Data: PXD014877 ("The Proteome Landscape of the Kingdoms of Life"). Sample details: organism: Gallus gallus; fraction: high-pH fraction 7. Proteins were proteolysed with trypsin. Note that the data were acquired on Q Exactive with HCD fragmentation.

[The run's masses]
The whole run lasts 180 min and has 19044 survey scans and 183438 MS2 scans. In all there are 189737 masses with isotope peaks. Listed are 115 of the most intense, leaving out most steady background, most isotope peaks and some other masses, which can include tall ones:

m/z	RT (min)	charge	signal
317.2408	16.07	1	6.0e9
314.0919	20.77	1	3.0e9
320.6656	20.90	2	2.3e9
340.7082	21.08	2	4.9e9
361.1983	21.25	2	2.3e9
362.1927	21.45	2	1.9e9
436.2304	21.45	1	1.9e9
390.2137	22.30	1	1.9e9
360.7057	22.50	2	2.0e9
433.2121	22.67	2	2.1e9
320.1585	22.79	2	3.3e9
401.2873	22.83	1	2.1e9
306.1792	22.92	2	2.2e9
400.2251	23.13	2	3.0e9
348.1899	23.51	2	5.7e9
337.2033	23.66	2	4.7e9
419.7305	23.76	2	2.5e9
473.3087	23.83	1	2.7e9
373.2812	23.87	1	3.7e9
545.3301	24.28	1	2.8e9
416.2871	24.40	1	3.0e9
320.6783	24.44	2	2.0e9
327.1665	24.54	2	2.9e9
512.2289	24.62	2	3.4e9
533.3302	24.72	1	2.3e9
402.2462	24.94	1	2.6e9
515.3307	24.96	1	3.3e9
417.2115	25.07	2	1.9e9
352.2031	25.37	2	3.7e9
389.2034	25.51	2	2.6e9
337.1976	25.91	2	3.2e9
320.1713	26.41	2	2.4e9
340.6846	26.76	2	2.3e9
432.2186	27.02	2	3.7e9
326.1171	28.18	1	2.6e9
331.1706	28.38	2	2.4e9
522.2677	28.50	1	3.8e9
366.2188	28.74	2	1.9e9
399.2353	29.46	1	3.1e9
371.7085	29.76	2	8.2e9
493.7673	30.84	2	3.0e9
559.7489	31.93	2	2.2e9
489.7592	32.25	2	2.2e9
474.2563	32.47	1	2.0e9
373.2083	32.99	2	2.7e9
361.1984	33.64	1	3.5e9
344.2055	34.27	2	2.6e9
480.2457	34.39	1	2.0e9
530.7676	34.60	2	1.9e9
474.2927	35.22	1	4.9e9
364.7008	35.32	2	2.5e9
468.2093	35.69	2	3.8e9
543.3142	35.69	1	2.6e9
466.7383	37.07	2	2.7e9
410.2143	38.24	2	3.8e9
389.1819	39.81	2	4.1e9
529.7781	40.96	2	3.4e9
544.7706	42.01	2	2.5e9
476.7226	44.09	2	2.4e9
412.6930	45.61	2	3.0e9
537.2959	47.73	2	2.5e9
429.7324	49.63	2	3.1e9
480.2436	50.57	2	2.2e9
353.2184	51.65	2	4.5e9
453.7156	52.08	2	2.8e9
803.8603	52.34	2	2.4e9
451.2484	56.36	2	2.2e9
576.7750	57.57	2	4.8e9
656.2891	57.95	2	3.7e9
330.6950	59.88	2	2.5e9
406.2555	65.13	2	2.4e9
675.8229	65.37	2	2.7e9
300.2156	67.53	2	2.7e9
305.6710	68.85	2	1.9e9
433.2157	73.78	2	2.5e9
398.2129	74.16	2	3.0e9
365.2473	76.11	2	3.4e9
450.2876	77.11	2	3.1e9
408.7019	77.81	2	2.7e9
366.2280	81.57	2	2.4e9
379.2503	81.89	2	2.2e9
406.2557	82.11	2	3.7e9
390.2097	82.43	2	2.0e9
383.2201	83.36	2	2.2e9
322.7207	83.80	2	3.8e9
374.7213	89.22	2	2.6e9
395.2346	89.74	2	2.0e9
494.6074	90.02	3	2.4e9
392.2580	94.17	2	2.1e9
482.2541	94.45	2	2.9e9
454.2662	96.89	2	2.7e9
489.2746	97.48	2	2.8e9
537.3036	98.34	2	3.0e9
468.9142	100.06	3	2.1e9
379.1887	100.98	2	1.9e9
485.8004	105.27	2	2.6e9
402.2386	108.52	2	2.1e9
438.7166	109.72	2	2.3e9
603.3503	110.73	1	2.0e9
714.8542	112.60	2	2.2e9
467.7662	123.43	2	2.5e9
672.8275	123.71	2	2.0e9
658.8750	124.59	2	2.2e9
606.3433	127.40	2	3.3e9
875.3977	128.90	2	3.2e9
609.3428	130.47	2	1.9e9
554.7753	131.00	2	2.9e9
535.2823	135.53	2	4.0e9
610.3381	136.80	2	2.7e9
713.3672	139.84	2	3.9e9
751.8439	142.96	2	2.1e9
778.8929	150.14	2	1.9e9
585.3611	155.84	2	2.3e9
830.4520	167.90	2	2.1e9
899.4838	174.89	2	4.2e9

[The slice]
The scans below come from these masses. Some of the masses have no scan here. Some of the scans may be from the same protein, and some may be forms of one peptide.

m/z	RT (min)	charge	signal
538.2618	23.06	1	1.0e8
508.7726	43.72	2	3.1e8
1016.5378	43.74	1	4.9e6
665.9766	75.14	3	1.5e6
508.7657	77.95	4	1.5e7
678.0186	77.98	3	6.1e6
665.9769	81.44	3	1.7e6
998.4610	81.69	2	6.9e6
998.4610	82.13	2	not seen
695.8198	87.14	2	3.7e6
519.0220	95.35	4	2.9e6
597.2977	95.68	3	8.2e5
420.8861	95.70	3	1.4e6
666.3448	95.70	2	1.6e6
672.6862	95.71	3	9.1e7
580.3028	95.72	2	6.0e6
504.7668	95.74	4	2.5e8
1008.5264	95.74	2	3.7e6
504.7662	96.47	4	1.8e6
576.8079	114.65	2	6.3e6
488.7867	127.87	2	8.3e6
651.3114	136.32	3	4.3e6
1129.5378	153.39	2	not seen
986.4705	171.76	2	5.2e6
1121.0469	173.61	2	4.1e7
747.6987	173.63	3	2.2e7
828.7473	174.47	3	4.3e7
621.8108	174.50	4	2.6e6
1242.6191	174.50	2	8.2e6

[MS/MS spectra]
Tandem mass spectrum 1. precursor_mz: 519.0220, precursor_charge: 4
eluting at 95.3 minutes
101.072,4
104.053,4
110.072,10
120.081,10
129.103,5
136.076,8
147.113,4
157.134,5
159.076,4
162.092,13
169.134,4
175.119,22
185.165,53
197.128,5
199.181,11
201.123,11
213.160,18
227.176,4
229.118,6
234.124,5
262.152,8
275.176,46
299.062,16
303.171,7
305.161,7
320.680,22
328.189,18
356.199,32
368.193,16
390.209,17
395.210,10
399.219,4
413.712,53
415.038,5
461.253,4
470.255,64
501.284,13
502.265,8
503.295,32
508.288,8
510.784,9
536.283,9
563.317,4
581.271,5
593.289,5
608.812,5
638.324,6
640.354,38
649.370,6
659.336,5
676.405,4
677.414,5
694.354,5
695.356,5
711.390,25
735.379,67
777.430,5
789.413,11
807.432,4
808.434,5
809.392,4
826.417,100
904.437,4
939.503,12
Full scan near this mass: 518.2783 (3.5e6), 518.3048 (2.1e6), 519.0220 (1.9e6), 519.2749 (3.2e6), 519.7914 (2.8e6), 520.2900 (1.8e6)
Call: LLQAQMATGGVVDPVH[Carbamidomethyl]SHR (0.20); else LLQAQMATGGVVDPVHSH[Carbamidomethyl]R (0.20)
These differ only in where the modification sits.
Peak annotations for the leading candidate: 101.072 imm. Q, 104.053 imm. M, 110.072 imm. H, 175.119 y(1), 199.181 a(2), 227.176 b(2), 368.193 y(9)³⁺, 395.210 y(6)²⁺, 593.289 y(4), 608.812 y(11)²⁺, 659.336 y(12)²⁺, 789.413 y(6), 904.437 y(7)

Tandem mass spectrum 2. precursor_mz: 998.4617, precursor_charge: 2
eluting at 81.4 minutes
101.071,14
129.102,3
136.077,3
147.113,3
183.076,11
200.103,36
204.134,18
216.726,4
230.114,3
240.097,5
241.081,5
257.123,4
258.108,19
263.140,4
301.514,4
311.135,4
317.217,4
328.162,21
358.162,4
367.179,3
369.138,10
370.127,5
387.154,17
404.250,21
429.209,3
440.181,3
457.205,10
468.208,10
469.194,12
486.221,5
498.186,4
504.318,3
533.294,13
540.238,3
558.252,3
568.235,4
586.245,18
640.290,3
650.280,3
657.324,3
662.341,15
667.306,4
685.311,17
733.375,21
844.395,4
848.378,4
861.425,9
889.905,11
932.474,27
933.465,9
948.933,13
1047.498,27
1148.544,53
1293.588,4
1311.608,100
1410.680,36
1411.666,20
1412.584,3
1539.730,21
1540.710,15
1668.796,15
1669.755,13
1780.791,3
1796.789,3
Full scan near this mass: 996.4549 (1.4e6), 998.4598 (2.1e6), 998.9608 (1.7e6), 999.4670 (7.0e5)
Call: AQQEEVYTDAQAEESLGK (0.99)
Peak annotations: 101.071 imm. Q, 129.102 y(1)-H2O, 136.077 imm. Y, 147.113 y(1), 183.076 b(2)-NH3, 200.103 b(2), 204.134 y(2), 230.114 int QE-CO, 240.097 int QE-H2O, 257.123 int QQ, 258.108 int QE, 263.140 int VY, 311.135 b(3)-NH3, 317.217 y(3), 328.162 b(3), 358.162 int EEV, 369.138 int QEE-H2O, 387.154 int QEE, 404.250 y(4), 429.209 a(4), 440.181 b(4)-NH3, 457.205 b(4), 486.221 int QEEV, 533.294 y(5), 558.252 a(5), 568.235 b(5)-H2O, 586.245 b(5), 657.324 a(6), 662.341 y(6), 667.306 b(6)-H2O, 685.311 b(6), 733.375 y(7), 844.395 y(8)-NH3, 848.378 b(7), 861.425 y(8), 889.905 y(16)-H2O²⁺, 932.474 y(9), 1047.498 y(10), 1148.544 y(11), 1293.588 y(12)-H2O, 1311.608 y(12), 1410.680 y(13), 1539.730 y(14)

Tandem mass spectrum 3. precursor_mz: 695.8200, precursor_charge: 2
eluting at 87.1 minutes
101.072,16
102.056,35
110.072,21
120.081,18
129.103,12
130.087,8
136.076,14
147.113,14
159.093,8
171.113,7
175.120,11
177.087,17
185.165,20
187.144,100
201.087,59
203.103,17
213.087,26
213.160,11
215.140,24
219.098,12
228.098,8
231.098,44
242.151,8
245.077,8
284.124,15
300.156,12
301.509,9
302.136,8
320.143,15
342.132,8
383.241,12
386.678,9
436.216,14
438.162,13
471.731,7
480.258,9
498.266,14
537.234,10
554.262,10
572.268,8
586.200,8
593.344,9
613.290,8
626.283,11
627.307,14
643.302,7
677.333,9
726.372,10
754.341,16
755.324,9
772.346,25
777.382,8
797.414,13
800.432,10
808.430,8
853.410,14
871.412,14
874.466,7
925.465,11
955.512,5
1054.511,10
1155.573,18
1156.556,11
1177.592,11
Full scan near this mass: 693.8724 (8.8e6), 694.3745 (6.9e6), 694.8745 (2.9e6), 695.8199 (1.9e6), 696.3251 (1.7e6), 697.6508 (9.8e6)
Call: QGDATVAEVAETEA (0.90)
Peak annotations: 101.072 a(1), 102.056 imm. E, 201.087 y(2)-H2O, 219.098 y(2), 300.156 int VAE, 302.136 y(3)-H2O, 320.143 y(3), 554.262 b(6)-H2O, 572.268 b(6), 626.283 b(7)-NH3, 643.302 b(7), 754.341 b(8)-H2O, 755.324 b(8)-NH3, 772.346 b(8), 853.410 b(9)-H2O, 871.412 b(9)

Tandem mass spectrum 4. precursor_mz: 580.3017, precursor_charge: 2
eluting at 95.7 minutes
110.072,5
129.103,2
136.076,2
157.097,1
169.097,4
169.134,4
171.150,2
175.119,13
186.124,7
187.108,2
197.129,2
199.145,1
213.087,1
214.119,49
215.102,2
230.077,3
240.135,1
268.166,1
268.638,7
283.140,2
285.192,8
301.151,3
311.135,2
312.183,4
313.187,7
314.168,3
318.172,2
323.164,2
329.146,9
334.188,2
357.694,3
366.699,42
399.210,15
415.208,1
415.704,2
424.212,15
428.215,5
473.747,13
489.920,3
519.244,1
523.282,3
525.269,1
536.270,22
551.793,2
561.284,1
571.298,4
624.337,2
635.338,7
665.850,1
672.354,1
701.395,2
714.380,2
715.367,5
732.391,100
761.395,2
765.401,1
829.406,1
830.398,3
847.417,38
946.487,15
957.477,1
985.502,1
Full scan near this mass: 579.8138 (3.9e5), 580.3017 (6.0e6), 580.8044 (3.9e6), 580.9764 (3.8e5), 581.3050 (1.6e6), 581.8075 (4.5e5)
Call: GGVVDPVHSHR (0.99)
Peak annotations: 110.072 imm. H, 129.103 int GV-CO, 157.097 int GV, 169.134 int PV-CO, 171.150 int VV-CO, 175.119 y(1), 186.124 a(3), 187.108 int VD-CO, 197.129 int PV, 199.145 int VV, 213.087 int DP, 214.119 b(3), 215.102 int VD, 285.192 a(4), 313.187 b(4), 318.172 y(5)²⁺, 334.188 int PVH, 357.694 y(6)-H2O²⁺, 366.699 y(6)²⁺, 399.210 y(3), 415.208 y(7)-H2O²⁺, 424.212 y(7)²⁺, 428.215 b(5), 473.747 y(8)²⁺, 519.244 y(4)-NH3, 523.282 y(9)²⁺, 525.269 b(6), 536.270 y(4), 551.793 y(10)²⁺, 571.298 p-H2O²⁺, 624.337 b(7), 635.338 y(5), 714.380 y(6)-H2O, 715.367 y(6)-NH3, 732.391 y(6), 761.395 b(8), 829.406 y(7)-H2O, 830.398 y(7)-NH3, 847.417 y(7), 946.487 y(8)

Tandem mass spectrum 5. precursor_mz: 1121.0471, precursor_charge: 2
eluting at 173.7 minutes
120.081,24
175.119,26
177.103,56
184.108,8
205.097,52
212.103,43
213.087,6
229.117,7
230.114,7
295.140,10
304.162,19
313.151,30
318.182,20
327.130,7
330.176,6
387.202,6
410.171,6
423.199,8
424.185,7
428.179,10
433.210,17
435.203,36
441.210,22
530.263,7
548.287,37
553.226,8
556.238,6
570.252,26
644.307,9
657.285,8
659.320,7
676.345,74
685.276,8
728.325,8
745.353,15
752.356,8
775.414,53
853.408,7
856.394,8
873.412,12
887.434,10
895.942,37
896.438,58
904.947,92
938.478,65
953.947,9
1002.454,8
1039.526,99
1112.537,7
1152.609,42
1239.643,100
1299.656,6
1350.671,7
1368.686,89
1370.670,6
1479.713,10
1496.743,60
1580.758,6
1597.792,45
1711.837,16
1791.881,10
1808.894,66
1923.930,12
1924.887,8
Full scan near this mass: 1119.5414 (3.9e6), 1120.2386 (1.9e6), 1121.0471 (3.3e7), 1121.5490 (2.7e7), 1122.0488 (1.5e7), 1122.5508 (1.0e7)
Call: GFLDPNTQESLTYVQLMER (0.99)
Peak annotations: 120.081 imm. F, 175.119 y(1), 177.103 a(2), 184.108 int PN-CO, 205.097 b(2), 212.103 int PN, 213.087 int DP, 229.117 int LD, 230.114 int TQ, 295.140 int PNT-H2O, 304.162 y(2), 313.151 int PNT, 318.182 b(3), 327.130 int DPN, 428.179 int DPNT, 433.210 b(4), 435.203 y(3), 441.210 int PNTQ, 530.263 b(5), 548.287 y(4), 570.252 int PNTQE, 644.307 b(6), 657.285 int PNTQES, 659.320 y(5)-NH3, 676.345 y(5), 728.325 b(7)-NH3, 745.353 b(7), 775.414 y(6), 873.412 b(8), 895.942 y(15)-H2O²⁺, 896.438 y(15)-NH3²⁺, 904.947 y(15)²⁺, 938.478 y(7), 953.947 y(16)-NH3²⁺, 1002.454 b(9), 1039.526 y(8), 1112.537 p-NH3²⁺, 1152.609 y(9), 1239.643 y(10), 1350.671 y(11)-H2O, 1368.686 y(11), 1479.713 y(12)-NH3, 1496.743 y(12), 1580.758 y(13)-NH3, 1597.792 y(13), 1711.837 y(14), 1808.894 y(15), 1923.930 y(16)

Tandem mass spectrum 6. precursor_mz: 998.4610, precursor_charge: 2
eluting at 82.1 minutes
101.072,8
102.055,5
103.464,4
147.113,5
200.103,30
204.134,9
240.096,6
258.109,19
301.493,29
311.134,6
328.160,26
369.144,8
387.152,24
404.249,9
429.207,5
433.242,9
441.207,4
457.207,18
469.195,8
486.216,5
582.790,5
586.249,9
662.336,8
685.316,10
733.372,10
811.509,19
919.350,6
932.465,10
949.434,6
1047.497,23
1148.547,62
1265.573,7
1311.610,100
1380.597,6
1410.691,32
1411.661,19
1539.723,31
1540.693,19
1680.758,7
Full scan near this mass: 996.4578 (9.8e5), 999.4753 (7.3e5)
Same precursor as scan 2. The peaks in common include scan 2's y(6), y(7), y(9), y(10), y(11), y(12), y(13) and y(14).
Call: AQQEEVYTDAQAEESLGK (0.99)
Peak annotations: 101.072 imm. Q, 102.055 imm. E, 147.113 y(1), 200.103 b(2), 204.134 y(2), 240.096 int QE-H2O, 258.109 int QE, 311.134 b(3)-NH3, 328.160 b(3), 369.144 int QEE-H2O, 387.152 int QEE, 404.249 y(4), 429.207 a(4), 457.207 b(4), 486.216 int QEEV, 586.249 b(5), 662.336 y(6), 685.316 b(6), 733.372 y(7), 932.465 y(9), 949.434 b(8), 1047.497 y(10), 1148.547 y(11), 1311.610 y(12), 1410.691 y(13), 1539.723 y(14)

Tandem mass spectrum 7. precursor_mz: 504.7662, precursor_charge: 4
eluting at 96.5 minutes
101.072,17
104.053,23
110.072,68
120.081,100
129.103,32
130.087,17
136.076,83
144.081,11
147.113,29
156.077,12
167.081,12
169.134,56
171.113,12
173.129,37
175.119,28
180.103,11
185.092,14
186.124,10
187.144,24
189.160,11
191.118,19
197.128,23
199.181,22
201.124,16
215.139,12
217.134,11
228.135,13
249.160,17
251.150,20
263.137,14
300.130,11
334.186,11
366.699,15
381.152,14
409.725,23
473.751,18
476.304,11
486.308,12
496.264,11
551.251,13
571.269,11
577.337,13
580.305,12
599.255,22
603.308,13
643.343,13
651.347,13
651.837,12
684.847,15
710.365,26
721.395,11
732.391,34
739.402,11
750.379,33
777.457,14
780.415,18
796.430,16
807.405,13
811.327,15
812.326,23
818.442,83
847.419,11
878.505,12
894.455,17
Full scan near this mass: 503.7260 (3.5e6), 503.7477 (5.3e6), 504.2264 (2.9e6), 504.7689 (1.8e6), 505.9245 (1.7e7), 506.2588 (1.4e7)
Compared with scan 4, the neutral mass is about 856.45 Da heavier. Recurring here: that scan's y(1), y(6), y(6)²⁺, y(7) and y(8)²⁺.
Call: LLQAQMATGGVVDPVHSHR (0.90)
Peak annotations: 101.072 imm. Q, 104.053 imm. M, 110.072 imm. H, 175.119 y(1), 199.181 a(2), 366.699 y(6)²⁺, 473.751 y(8)²⁺, 580.305 y(11)²⁺, 732.391 y(6), 847.419 y(7)

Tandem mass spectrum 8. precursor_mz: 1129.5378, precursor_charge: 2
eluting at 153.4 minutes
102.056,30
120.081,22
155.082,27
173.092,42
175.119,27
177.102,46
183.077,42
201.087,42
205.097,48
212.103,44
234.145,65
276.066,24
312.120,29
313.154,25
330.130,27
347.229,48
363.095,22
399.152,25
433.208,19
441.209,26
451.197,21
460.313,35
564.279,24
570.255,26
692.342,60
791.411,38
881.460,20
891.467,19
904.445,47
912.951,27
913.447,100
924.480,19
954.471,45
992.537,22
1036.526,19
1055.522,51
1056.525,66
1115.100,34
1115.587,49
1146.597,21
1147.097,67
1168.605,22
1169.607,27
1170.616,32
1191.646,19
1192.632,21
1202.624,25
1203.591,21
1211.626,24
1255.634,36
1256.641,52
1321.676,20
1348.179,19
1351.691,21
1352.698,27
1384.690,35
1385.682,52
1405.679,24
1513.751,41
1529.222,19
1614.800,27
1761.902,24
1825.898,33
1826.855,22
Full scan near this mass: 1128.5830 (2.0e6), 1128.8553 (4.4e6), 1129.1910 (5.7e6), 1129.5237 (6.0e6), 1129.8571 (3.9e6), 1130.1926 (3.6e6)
Compared with scan 5, this peptide measures about 16.98 Da heavier. The peaks in common include scan 5's b(2), b(4) and y(1). Shifted by that mass, divided by the ion's charge: scan 5's y(15)²⁺ to 913.447.
Call: GFLDPN[Deamidated]TQESLTYVQLM[Oxidation]ER (0.70); else GFLDPNTQ[Deamidated]ESLTYVQLM[Oxidation]ER (0.15)
Peak annotations for the leading candidate: 102.056 imm. E, 120.081 imm. F, 175.119 y(1), 177.102 a(2), 205.097 b(2), 433.208 b(4), 451.197 y(3), 564.279 y(4), 692.342 y(5), 791.411 y(6), 913.447 y(15)²⁺, 954.471 y(7), 1055.522 y(8), 1056.525 y(8) isotope, 1168.605 y(9), 1169.607 y(9) isotope, 1170.616 y(9) 2nd isotope, 1191.646 y(10)-CH4SO, 1255.634 y(10), 1256.641 y(10) isotope, 1384.690 y(11), 1385.682 y(11) isotope

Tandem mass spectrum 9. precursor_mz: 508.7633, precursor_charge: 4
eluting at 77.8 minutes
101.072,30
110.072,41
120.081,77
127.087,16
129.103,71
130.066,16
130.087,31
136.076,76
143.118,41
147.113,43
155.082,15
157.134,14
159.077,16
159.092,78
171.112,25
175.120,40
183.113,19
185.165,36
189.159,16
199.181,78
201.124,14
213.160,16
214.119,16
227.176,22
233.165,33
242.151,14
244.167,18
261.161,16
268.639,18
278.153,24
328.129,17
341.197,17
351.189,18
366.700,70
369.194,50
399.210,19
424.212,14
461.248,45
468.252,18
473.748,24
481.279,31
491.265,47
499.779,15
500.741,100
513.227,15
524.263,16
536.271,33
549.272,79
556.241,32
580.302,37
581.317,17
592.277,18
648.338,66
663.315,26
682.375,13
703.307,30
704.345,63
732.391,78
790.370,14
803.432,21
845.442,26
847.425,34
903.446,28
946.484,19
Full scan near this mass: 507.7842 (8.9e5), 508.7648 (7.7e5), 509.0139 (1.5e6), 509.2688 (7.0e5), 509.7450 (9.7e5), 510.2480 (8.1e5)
Relative to scan 7, this peptide measures about 15.99 Da heavier. Recurring here: scan 7's y(1), y(6), y(6)²⁺, y(7), y(8)²⁺ and y(11)²⁺.
Call: LLQAQM[Oxidation]ATGGVVDPVHSHR (0.90)
Peak annotations: 101.072 imm. Q, 110.072 imm. H, 175.120 y(1), 199.181 a(2), 214.119 int GGV, 227.176 b(2), 268.639 y(4)²⁺, 366.700 y(6)²⁺, 399.210 y(3), 424.212 y(7)²⁺, 473.748 y(8)²⁺, 536.271 y(4), 580.302 y(11)²⁺, 732.391 y(6), 847.425 y(7), 903.446 y(17)²⁺, 946.484 y(8)

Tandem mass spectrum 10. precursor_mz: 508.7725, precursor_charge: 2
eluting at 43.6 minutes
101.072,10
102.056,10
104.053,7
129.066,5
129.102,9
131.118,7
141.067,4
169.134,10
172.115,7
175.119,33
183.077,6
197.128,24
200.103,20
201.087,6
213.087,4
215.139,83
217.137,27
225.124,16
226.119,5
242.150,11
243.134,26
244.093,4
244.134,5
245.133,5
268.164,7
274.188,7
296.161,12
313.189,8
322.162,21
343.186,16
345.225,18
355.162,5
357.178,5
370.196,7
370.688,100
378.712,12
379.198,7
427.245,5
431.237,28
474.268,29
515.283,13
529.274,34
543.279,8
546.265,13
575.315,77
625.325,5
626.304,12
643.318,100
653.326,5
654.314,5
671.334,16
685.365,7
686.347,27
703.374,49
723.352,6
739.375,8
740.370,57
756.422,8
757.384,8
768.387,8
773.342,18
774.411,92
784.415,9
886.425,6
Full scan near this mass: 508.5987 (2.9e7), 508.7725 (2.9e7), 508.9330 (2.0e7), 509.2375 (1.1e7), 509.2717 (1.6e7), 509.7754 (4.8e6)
Call: ELAQTEAVR (0.99)
Peak annotations: 101.072 imm. Q, 102.056 a(1), 175.119 y(1), 183.077 int EA-H2O, 200.103 int AQ, 201.087 int EA, 215.139 a(2), 225.124 b(2)-H2O, 243.134 b(2), 274.188 y(2), 296.161 b(3)-H2O, 313.189 int LAQ, 343.186 y(6)-H2O²⁺, 345.225 y(3), 379.198 y(7)-NH3²⁺, 474.268 y(4), 515.283 a(5), 543.279 b(5), 575.315 y(5), 654.314 b(6)-H2O, 685.365 y(6)-H2O, 686.347 y(6)-NH3, 703.374 y(6), 757.384 y(7)-NH3, 774.411 y(7)

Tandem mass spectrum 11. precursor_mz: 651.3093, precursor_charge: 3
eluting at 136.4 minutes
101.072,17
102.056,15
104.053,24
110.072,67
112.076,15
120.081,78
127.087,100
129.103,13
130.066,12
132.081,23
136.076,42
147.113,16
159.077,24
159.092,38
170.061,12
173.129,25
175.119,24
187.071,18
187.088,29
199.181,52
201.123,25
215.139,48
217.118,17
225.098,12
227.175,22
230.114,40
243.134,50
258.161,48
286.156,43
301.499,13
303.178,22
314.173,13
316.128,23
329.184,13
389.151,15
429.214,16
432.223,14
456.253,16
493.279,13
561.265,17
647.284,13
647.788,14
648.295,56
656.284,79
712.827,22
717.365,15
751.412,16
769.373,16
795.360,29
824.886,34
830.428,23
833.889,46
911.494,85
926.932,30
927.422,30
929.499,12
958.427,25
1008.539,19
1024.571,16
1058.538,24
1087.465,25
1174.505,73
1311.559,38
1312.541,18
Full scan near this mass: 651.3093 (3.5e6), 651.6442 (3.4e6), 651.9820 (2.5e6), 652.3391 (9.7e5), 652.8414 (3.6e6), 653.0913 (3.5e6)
Call: VWELIHSEYFSEEQR (0.99)
Peak annotations: 101.072 imm. Q, 102.056 imm. E, 110.072 imm. H, 120.081 imm. F, 136.076 imm. Y, 159.092 imm. W, 175.119 y(1), 199.181 int LI-CO, 215.139 int EL-CO, 225.098 int HS, 227.175 int LI, 243.134 int EL, 258.161 a(2), 286.156 b(2), 303.178 y(2), 316.128 int WE, 429.214 int WEL, 432.223 y(3), 493.279 int ELIH, 561.265 y(4), 647.284 y(10)-H2O²⁺, 647.788 y(10)-H2O²⁺ isotope, 648.295 y(5), 656.284 y(10)²⁺, 712.827 y(11)²⁺, 769.373 y(12)²⁺, 795.360 y(6), 824.886 y(13)-H2O²⁺, 833.889 y(13)²⁺, 926.932 y(14)²⁺, 958.427 y(7), 1087.465 y(8), 1174.505 y(9), 1311.559 y(10)

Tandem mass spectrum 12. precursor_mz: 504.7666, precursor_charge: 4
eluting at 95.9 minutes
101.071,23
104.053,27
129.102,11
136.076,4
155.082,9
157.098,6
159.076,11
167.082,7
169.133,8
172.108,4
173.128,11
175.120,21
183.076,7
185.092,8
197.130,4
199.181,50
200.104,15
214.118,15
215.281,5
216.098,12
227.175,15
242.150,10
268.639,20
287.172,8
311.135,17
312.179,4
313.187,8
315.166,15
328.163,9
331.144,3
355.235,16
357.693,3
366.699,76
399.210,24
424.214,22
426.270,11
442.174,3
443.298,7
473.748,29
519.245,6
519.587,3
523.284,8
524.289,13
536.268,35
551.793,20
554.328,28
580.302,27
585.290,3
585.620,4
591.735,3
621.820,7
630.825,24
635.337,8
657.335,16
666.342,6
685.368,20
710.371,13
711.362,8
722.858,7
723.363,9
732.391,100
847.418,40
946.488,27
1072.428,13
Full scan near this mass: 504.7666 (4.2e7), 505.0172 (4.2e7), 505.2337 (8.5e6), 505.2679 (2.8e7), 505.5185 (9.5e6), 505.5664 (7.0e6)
The same precursor as scan 7. Recurring here: scan 7's y(1), y(6), y(6)²⁺, y(7), y(8)²⁺ and y(11)²⁺.
Call: LLQAQMATGGVVDPVHSHR (0.99)
Peak annotations: 101.071 imm. Q, 104.053 imm. M, 129.102 int GV-CO, 157.098 int GV, 159.076 int TG, 169.133 int PV-CO, 172.108 int QA-CO, 175.120 y(1), 197.130 int PV, 199.181 a(2), 200.104 int QA, 214.118 int GGV, 216.098 int TGG, 227.175 b(2), 242.150 int LQ, 268.639 y(4)²⁺, 312.179 y(2), 313.187 int LQA, 315.166 int TGGV, 328.163 int QAQ, 331.144 int AQM, 355.235 b(3), 357.693 y(6)-H2O²⁺, 366.699 y(6)²⁺, 399.210 y(3), 424.214 y(7)²⁺, 426.270 b(4), 473.748 y(8)²⁺, 519.245 y(4)-NH3, 523.284 y(9)²⁺, 536.268 y(4), 551.793 y(10)²⁺, 554.328 b(5), 580.302 y(11)²⁺, 621.820 y(12)-H2O²⁺, 630.825 y(12)²⁺, 635.337 y(5), 657.335 y(13)-H2O²⁺, 666.342 y(13)²⁺, 685.368 b(6), 722.858 y(14)-H2O²⁺, 723.363 y(14)-H2O²⁺ isotope, 732.391 y(6), 847.418 y(7), 946.488 y(8)

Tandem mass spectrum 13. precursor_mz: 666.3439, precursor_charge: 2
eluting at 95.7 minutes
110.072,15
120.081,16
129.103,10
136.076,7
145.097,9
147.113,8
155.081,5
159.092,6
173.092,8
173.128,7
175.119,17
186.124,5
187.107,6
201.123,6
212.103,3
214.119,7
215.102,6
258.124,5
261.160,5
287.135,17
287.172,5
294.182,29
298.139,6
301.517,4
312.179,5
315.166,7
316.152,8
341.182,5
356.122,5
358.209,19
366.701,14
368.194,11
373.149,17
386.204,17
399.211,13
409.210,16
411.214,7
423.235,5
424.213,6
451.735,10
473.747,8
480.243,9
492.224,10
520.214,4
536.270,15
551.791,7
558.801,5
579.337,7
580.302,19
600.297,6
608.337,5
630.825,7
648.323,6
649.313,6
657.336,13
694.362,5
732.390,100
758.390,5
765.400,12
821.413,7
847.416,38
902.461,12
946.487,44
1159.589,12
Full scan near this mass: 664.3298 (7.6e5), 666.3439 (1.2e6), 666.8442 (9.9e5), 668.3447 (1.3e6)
Against scan 4, the neutral mass is about 172.08 Da heavier. The two peak together, so the shorter may have broken off the longer in the ion source. The peaks in common include scan 4's y(4), y(6), y(6)²⁺, y(7), y(7)²⁺, y(8), y(8)²⁺ and y(10)²⁺. Shifted by that mass: that scan's b(3) to 386.204 (b(5) here), b(5) to 600.297 (b(7) here).
Call: ATGGVVDPVHSHR (0.99)
Peak annotations: 110.072 imm. H, 145.097 a(2), 155.081 b(2)-H2O, 173.092 b(2), 175.119 y(1), 187.107 int VD-CO, 212.103 b(3)-H2O, 214.119 int GGV, 215.102 int VD, 287.135 b(4), 312.179 y(2), 315.166 int TGGV, 358.209 a(5), 366.701 y(6)²⁺, 368.194 b(5)-H2O, 386.204 b(5), 399.211 y(3), 424.213 y(7)²⁺, 473.747 y(8)²⁺, 536.270 y(4), 551.791 y(10)²⁺, 580.302 y(11)²⁺, 600.297 b(7), 630.825 y(12)²⁺, 657.336 p-H2O²⁺, 732.390 y(6), 847.416 y(7), 946.487 y(8), 1159.589 y(11)

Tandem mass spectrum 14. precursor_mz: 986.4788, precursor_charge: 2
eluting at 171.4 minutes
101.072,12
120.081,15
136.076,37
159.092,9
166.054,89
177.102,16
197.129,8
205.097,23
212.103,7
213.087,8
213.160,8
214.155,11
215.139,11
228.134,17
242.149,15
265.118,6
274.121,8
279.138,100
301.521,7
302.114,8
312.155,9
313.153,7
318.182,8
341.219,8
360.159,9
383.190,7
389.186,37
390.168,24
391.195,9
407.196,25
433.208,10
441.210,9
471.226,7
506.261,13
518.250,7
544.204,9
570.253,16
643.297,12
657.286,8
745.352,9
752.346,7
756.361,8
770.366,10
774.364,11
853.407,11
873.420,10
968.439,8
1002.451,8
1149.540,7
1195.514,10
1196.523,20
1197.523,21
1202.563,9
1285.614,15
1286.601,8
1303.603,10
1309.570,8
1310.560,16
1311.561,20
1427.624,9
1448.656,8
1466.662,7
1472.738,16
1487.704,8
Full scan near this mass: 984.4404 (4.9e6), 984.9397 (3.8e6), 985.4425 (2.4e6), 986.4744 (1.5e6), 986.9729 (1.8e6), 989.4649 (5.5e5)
Relative to scan 5, this peptide measures about 269.14 Da lighter. Recurring here: that scan's b(2), b(3), b(4), b(7), b(8) and b(9).
Call: GFLDPNTQESLTYVQLM[Oxidation] (0.90)
Peak annotations: 101.072 imm. Q, 120.081 imm. F, 136.076 imm. Y, 166.054 y(1), 177.102 a(2), 205.097 b(2), 212.103 int PN, 213.087 int DP, 214.155 int QL-CO, 215.139 y(2)-CH4SO, 228.134 int VQ, 242.149 int QL, 265.118 int TY, 279.138 y(2), 313.153 int PNT, 318.182 b(3), 341.219 int VQL, 389.186 y(3)-H2O, 390.168 y(3)-NH3, 391.195 int YVQ, 407.196 y(3), 433.208 b(4), 441.210 int PNTQ, 506.261 y(4), 570.253 int PNTQE, 657.286 int PNTQES, 745.352 b(7), 770.366 y(6), 873.420 b(8), 1002.451 b(9), 1202.563 b(11), 1285.614 b(12)-H2O, 1286.601 b(12)-NH3, 1303.603 b(12), 1448.656 b(13)-H2O, 1466.662 b(13)

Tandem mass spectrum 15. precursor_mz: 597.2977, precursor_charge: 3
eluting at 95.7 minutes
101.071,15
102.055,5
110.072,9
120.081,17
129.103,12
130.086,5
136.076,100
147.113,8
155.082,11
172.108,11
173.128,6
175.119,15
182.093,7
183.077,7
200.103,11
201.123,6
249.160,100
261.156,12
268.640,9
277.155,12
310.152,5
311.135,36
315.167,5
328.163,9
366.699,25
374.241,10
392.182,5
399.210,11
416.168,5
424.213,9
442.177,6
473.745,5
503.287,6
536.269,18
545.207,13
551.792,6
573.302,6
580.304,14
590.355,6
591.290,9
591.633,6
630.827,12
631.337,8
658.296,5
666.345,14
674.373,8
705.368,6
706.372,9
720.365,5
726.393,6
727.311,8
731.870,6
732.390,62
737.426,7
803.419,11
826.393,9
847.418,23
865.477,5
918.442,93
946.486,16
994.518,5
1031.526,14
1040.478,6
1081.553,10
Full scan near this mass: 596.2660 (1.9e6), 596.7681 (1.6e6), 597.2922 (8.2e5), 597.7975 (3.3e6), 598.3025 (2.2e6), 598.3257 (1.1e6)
Relative to scan 7, the neutral mass is about 226.16 Da lighter. Recurring here: scan 7's y(1), y(6), y(6)²⁺, y(7), y(8)²⁺ and y(11)²⁺.
Call: QAQMATGGVVDPVHSHR (0.99)
Peak annotations: 101.071 a(1), 110.072 imm. H, 172.108 a(2), 175.119 y(1), 182.093 b(2)-H2O, 183.077 b(2)-NH3, 200.103 b(2), 268.640 y(4)²⁺, 310.152 b(3)-H2O, 311.135 b(3)-NH3, 315.167 int TGGV, 328.163 b(3), 366.699 y(6)²⁺, 399.210 y(3), 424.213 y(7)²⁺, 442.177 b(4)-NH3, 473.745 y(8)²⁺, 536.269 y(4), 551.792 y(10)²⁺, 580.304 y(11)²⁺, 591.290 p-H2O³⁺, 630.827 y(12)²⁺, 666.345 y(13)²⁺, 731.870 y(14)²⁺, 732.390 y(6), 826.393 b(9)-H2O, 847.418 y(7), 946.486 y(8), 1040.478 b(11)-H2O

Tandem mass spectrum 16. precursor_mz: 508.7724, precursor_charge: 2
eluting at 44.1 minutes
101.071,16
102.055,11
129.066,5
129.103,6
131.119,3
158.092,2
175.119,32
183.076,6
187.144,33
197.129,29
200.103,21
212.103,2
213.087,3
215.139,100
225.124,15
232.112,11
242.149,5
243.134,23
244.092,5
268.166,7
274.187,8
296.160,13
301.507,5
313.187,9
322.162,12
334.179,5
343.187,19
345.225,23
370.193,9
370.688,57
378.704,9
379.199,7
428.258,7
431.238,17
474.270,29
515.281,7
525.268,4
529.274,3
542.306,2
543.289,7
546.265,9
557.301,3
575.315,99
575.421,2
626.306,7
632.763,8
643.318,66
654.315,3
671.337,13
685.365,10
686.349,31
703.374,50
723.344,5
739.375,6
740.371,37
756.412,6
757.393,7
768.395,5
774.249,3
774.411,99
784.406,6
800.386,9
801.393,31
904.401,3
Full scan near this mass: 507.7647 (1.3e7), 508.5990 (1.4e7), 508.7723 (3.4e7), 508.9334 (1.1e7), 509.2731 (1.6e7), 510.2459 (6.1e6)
Same precursor as scan 10. Recurring here: scan 10's b(2), y(1), y(2), y(3), y(4), y(5), y(6) and y(7).
Call: ELAQTEAVR (0.99)
Peak annotations: 101.071 imm. Q, 102.055 a(1), 158.092 y(1)-NH3, 175.119 y(1), 200.103 int AQ, 215.139 a(2), 225.124 b(2)-H2O, 243.134 b(2), 274.187 y(2), 296.160 b(3)-H2O, 313.187 int LAQ, 343.187 y(6)-H2O²⁺, 345.225 y(3), 378.704 y(7)-H2O²⁺, 379.199 y(7)-NH3²⁺, 474.270 y(4), 525.268 b(5)-H2O, 557.301 y(5)-H2O, 575.315 y(5), 654.315 b(6)-H2O, 685.365 y(6)-H2O, 686.349 y(6)-NH3, 703.374 y(6), 774.411 y(7)

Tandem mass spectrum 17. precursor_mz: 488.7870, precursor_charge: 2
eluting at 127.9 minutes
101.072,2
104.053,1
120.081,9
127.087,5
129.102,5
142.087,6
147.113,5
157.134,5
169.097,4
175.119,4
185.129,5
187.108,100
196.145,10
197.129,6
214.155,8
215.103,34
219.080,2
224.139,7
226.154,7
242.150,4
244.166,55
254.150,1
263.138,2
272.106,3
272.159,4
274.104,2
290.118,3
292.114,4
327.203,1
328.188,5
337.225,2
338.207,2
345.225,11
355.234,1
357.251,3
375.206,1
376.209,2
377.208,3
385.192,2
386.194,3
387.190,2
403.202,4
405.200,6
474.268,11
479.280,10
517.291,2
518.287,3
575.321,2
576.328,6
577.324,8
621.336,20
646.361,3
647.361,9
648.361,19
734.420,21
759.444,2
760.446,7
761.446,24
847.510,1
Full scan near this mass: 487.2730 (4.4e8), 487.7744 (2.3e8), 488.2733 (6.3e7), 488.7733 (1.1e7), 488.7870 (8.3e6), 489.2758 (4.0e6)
Call: QLLFEGLR via the M+1 peak (0.99)
Peak annotations: 101.072 a(1), 120.081 imm. F, 175.119 y(1), 214.155 a(2), 224.139 b(2)-H2O, 242.150 b(2), 337.225 b(3)-H2O, 338.207 b(3)-NH3, 345.225 y(3), 355.234 b(3), 474.268 y(4), 479.280 p-H2O²⁺, 621.336 y(5), 734.420 y(6), 847.510 y(7)

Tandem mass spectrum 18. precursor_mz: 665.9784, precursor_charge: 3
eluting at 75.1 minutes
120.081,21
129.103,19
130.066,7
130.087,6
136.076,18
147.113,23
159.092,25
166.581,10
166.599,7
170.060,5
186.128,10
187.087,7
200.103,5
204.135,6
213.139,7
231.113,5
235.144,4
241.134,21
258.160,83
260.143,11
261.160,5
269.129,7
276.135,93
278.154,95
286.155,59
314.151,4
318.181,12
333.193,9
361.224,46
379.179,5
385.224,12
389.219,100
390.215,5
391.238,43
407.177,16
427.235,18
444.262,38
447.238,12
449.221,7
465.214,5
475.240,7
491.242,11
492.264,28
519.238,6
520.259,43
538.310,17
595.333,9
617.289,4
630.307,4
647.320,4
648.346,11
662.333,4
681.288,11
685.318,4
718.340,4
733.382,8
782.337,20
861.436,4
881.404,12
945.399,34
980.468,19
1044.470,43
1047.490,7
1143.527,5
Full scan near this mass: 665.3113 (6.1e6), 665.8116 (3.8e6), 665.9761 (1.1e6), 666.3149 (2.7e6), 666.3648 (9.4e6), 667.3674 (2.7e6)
Same neutral mass as scan 2, at another charge, but 6 min earlier. Shared peaks include scan 2's b(2), b(6), y(1), y(2), y(6), y(7), y(8) and y(10).
Call: AQQEEVYTDAQAEESLGK (0.90)
Peak annotations: 129.103 y(1)-H2O, 130.087 y(1)-NH3, 136.076 imm. Y, 147.113 y(1), 200.103 b(2), 204.135 y(2), 662.333 y(6), 685.318 b(6), 733.382 y(7), 861.436 y(8), 1047.490 y(10)
Another precursor seems to contribute: WVVYTSEM[Oxidation]NGK (2+), giving 286.155 b(2), 318.181 y(3), 385.224 b(3), 465.214 y(4), 681.288 y(6), 782.337 y(7), 945.399 y(8), 1044.470 y(9)

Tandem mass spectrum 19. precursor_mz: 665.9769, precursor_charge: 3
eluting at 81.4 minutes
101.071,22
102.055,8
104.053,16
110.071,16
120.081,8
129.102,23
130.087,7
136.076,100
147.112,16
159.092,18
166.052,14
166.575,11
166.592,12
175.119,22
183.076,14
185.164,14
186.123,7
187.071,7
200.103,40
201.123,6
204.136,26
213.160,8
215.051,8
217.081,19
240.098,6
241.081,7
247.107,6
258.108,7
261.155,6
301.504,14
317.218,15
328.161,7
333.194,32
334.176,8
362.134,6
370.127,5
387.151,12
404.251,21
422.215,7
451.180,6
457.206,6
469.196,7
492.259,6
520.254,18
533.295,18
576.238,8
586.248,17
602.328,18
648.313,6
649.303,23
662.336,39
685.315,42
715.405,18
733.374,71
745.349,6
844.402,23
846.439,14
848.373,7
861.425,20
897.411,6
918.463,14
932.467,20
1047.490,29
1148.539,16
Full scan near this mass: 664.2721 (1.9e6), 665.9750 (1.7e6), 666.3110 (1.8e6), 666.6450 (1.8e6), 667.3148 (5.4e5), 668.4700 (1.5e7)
Same neutral mass as scan 2, in a different charge state and at about the same time. The peaks in common include scan 2's y(4), y(5), y(6), y(7), y(8), y(9), y(10) and y(11).
Call: AQQEEVYTDAQAEESLGK (0.99)
Peak annotations: 101.071 imm. Q, 102.055 imm. E, 129.102 y(1)-H2O, 130.087 y(1)-NH3, 136.076 imm. Y, 147.112 y(1), 183.076 b(2)-NH3, 186.123 y(2)-H2O, 187.071 int DA, 200.103 b(2), 201.123 int SL, 204.136 y(2), 217.081 int TD, 240.098 int QE-H2O, 258.108 int QE, 317.218 y(3), 328.161 b(3), 387.151 int QEE, 404.251 y(4), 422.215 y(8)-H2O²⁺, 451.180 int YTDA, 457.206 b(4), 533.295 y(5), 586.248 b(5), 662.336 y(6), 685.315 b(6), 733.374 y(7), 844.402 y(8)-NH3, 848.373 b(7), 861.425 y(8), 932.467 y(9), 1047.490 y(10), 1148.539 y(11)

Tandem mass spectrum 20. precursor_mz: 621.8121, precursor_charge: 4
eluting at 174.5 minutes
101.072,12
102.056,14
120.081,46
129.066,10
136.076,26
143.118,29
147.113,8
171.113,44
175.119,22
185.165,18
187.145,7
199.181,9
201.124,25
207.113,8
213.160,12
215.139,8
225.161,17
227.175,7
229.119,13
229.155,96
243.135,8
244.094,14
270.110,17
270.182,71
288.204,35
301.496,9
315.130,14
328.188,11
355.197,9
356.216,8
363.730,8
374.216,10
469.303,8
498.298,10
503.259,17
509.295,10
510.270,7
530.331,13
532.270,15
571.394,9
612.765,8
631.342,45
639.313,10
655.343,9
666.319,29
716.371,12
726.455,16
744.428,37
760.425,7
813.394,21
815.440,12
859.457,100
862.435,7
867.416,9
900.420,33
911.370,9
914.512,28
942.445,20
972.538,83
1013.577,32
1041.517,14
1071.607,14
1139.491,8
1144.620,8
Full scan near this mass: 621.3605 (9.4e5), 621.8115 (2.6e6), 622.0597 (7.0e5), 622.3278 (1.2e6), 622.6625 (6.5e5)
Call: GADAIAGVLLESSGETLSFYEAQR (0.90)
Peak annotations: 101.072 a(2), 102.056 imm. E, 120.081 imm. F, 129.066 b(2), 136.076 imm. Y, 175.119 y(1), 244.094 b(3), 270.182 int GVL, 315.130 b(4), 374.216 y(3), 503.259 y(4), 655.343 b(8), 666.319 y(5), 813.394 y(6), 900.420 y(7)

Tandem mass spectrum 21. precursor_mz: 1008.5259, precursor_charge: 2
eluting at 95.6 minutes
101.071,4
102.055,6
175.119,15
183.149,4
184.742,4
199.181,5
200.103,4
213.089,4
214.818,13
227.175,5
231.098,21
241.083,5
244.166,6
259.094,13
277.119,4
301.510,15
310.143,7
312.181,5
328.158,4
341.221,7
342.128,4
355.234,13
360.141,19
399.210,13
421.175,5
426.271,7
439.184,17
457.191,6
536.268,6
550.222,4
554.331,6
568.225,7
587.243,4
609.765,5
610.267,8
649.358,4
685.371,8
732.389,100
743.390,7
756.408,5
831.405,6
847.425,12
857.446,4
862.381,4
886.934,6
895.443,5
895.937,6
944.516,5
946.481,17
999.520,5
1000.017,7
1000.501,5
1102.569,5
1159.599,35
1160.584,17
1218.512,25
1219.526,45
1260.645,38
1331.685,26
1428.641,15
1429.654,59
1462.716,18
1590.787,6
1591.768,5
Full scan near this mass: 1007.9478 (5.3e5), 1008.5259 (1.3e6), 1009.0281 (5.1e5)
The same neutral mass as scan 12, in a different charge state and at about the same time. The peaks in common include scan 12's b(6), y(1), y(2), y(3), y(4), y(6), y(7) and y(8).
Call: LLQAQMATGGVVDPVHSHR (0.99)
Peak annotations: 101.071 imm. Q, 175.119 y(1), 199.181 a(2), 200.103 int QA, 213.089 int DP, 227.175 b(2), 312.181 y(2), 355.234 b(3), 399.210 y(3), 426.271 b(4), 536.268 y(4), 554.331 b(5), 685.371 b(6), 732.389 y(6), 756.408 b(7), 831.405 y(16)²⁺, 847.425 y(7), 886.934 y(17)-NH3²⁺, 895.443 y(17)²⁺, 895.937 y(17)²⁺ isotope, 946.481 y(8), 999.520 p-H2O²⁺, 1000.017 p-NH3²⁺, 1102.569 y(10), 1159.599 y(11), 1260.645 y(12), 1331.685 y(13), 1462.716 y(14), 1590.787 y(15)

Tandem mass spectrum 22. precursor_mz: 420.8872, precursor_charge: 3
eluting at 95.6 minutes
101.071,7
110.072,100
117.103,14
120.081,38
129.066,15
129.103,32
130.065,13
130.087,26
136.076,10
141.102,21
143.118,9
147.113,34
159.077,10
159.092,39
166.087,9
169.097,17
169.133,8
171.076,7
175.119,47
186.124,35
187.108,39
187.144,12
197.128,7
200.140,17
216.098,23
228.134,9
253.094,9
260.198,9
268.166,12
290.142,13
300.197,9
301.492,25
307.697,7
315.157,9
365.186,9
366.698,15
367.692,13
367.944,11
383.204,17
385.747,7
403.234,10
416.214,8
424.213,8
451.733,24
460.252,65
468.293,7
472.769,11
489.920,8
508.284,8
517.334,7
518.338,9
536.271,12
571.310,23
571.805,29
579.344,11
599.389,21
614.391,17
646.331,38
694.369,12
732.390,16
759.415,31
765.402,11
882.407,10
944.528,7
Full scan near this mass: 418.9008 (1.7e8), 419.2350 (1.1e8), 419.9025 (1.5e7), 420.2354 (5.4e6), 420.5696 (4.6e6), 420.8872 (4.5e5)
Relative to scan 13, the neutral mass is about 71.03 Da lighter. The two peak together, so the shorter may have broken off the longer in the ion source. The peaks in common include scan 13's y(1), y(4), y(6), y(6)²⁺ and y(7)²⁺. Moved by the same mass: that scan's b(4) to 216.098 (b(3) here).
Call: TGGVVDPVHSHR (0.70)
Peak annotations: 110.072 imm. H, 159.077 b(2), 175.119 y(1), 216.098 b(3), 366.698 y(6)²⁺, 424.213 y(7)²⁺, 536.271 y(4), 732.390 y(6)

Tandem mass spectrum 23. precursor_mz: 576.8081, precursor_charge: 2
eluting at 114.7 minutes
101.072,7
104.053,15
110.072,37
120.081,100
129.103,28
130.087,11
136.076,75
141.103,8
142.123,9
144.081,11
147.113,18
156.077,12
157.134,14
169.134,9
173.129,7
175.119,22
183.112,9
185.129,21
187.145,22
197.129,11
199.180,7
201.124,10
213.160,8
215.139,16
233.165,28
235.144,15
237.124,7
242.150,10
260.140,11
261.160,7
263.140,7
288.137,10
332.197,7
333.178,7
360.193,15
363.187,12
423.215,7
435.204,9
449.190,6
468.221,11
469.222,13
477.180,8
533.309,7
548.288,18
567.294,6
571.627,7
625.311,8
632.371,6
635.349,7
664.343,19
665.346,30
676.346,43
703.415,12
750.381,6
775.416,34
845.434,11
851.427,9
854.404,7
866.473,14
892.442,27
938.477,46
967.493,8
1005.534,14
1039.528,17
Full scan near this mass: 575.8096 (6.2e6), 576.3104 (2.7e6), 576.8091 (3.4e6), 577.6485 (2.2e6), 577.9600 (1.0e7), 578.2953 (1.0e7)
Relative to scan 5, this peptide measures about 1088.48 Da lighter. The peaks in common include scan 5's y(1), y(3), y(4), y(5), y(6), y(7) and y(8).
Call: LTYVQLMER (0.99)
Peak annotations: 101.072 imm. Q, 104.053 imm. M, 136.076 imm. Y, 175.119 y(1), 187.145 a(2), 197.129 b(2)-H2O, 215.139 b(2), 360.193 b(3)-H2O, 435.204 y(3), 548.288 y(4), 676.346 y(5), 775.416 y(6), 938.477 y(7), 1039.528 y(8)

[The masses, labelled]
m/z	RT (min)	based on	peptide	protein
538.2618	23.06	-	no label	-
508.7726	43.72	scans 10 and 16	ELAQTEAVR	Desmoplakin spectrin-like domain-containing protein (A0A8V0Y0I0)
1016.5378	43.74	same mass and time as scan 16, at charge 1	ELAQTEAVR	Desmoplakin spectrin-like domain-containing protein (A0A8V0Y0I0)
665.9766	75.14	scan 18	AQQEEVYTDAQAEESLGK	Desmoplakin spectrin-like domain-containing protein (A0A8V0Y0I0)
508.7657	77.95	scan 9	LLQAQM[Oxidation]ATGGVVDPVHSHR	Desmoplakin spectrin-like domain-containing protein (A0A8V0Y0I0)
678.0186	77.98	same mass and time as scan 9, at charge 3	LLQAQM[Oxidation]ATGGVVDPVHSHR	Desmoplakin spectrin-like domain-containing protein (A0A8V0Y0I0)
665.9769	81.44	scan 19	AQQEEVYTDAQAEESLGK	Desmoplakin spectrin-like domain-containing protein (A0A8V0Y0I0)
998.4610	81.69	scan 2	AQQEEVYTDAQAEESLGK	Desmoplakin spectrin-like domain-containing protein (A0A8V0Y0I0)
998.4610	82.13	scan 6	AQQEEVYTDAQAEESLGK	Desmoplakin spectrin-like domain-containing protein (A0A8V0Y0I0)
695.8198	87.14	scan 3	QGDATVAEVAETEA	Desmoplakin spectrin-like domain-containing protein (A0A8V0Y0I0)
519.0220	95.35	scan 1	LLQAQMATGGVVDPVH[Carbamidomethyl]SHR (only a guess)	Desmoplakin spectrin-like domain-containing protein (A0A8V0Y0I0), if the peptide is right
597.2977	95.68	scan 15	QAQMATGGVVDPVHSHR	Desmoplakin spectrin-like domain-containing protein (A0A8V0Y0I0)
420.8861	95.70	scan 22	TGGVVDPVHSHR (uncertain)	Desmoplakin spectrin-like domain-containing protein (A0A8V0Y0I0), if the peptide is right
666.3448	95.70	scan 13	ATGGVVDPVHSHR	Desmoplakin spectrin-like domain-containing protein (A0A8V0Y0I0)
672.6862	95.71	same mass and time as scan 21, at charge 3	LLQAQMATGGVVDPVHSHR	Desmoplakin spectrin-like domain-containing protein (A0A8V0Y0I0)
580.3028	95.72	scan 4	GGVVDPVHSHR	Desmoplakin spectrin-like domain-containing protein (A0A8V0Y0I0)
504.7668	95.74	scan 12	LLQAQMATGGVVDPVHSHR	Desmoplakin spectrin-like domain-containing protein (A0A8V0Y0I0)
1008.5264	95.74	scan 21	LLQAQMATGGVVDPVHSHR	Desmoplakin spectrin-like domain-containing protein (A0A8V0Y0I0)
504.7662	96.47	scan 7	LLQAQMATGGVVDPVHSHR	Desmoplakin spectrin-like domain-containing protein (A0A8V0Y0I0)
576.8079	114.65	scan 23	LTYVQLMER	Desmoplakin spectrin-like domain-containing protein (A0A8V0Y0I0)
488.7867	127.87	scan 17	QLLFEGLR via the M+1 peak	Desmoplakin spectrin-like domain-containing protein (A0A8V0Y0I0) (or a close relative)
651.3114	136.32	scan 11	VWELIHSEYFSEEQR	Desmoplakin spectrin-like domain-containing protein (A0A8V0Y0I0)
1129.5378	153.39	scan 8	GFLDPN[Deamidated]TQESLTYVQLM[Oxidation]ER (uncertain)	Desmoplakin spectrin-like domain-containing protein (A0A8V0Y0I0)
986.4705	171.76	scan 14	GFLDPNTQESLTYVQLM[Oxidation]	Desmoplakin spectrin-like domain-containing protein (A0A8V0Y0I0)
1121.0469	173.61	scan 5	GFLDPNTQESLTYVQLMER	Desmoplakin spectrin-like domain-containing protein (A0A8V0Y0I0)
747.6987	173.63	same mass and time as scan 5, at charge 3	GFLDPNTQESLTYVQLMER	Desmoplakin spectrin-like domain-containing protein (A0A8V0Y0I0)
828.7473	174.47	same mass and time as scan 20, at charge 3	GADAIAGVLLESSGETLSFYEAQR	Desmoplakin spectrin-like domain-containing protein (A0A8V0Y0I0)
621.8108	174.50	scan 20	GADAIAGVLLESSGETLSFYEAQR	Desmoplakin spectrin-like domain-containing protein (A0A8V0Y0I0)
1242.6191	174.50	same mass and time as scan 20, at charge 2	GADAIAGVLLESSGETLSFYEAQR	Desmoplakin spectrin-like domain-containing protein (A0A8V0Y0I0)

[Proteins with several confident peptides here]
- Scans 2, 3, 4, 5, 6, 7, 8, 9, 10, 11, 12, 13, 14, 15, 16, 17, 18, 19, 20, 21 and 23: 13 peptides of Desmoplakin spectrin-like domain-containing protein (LOC107050955, A0A8V0Y0I0). These scans cover residues 862-880, 909-927, 1028-1035, 1059-1072, 1079-1102, 1272-1289, 1306-1320 and 1393-1401 of its 2615 residues. 1 of the peptides could also come from a close relative. Scans 1 and 22 may belong here too.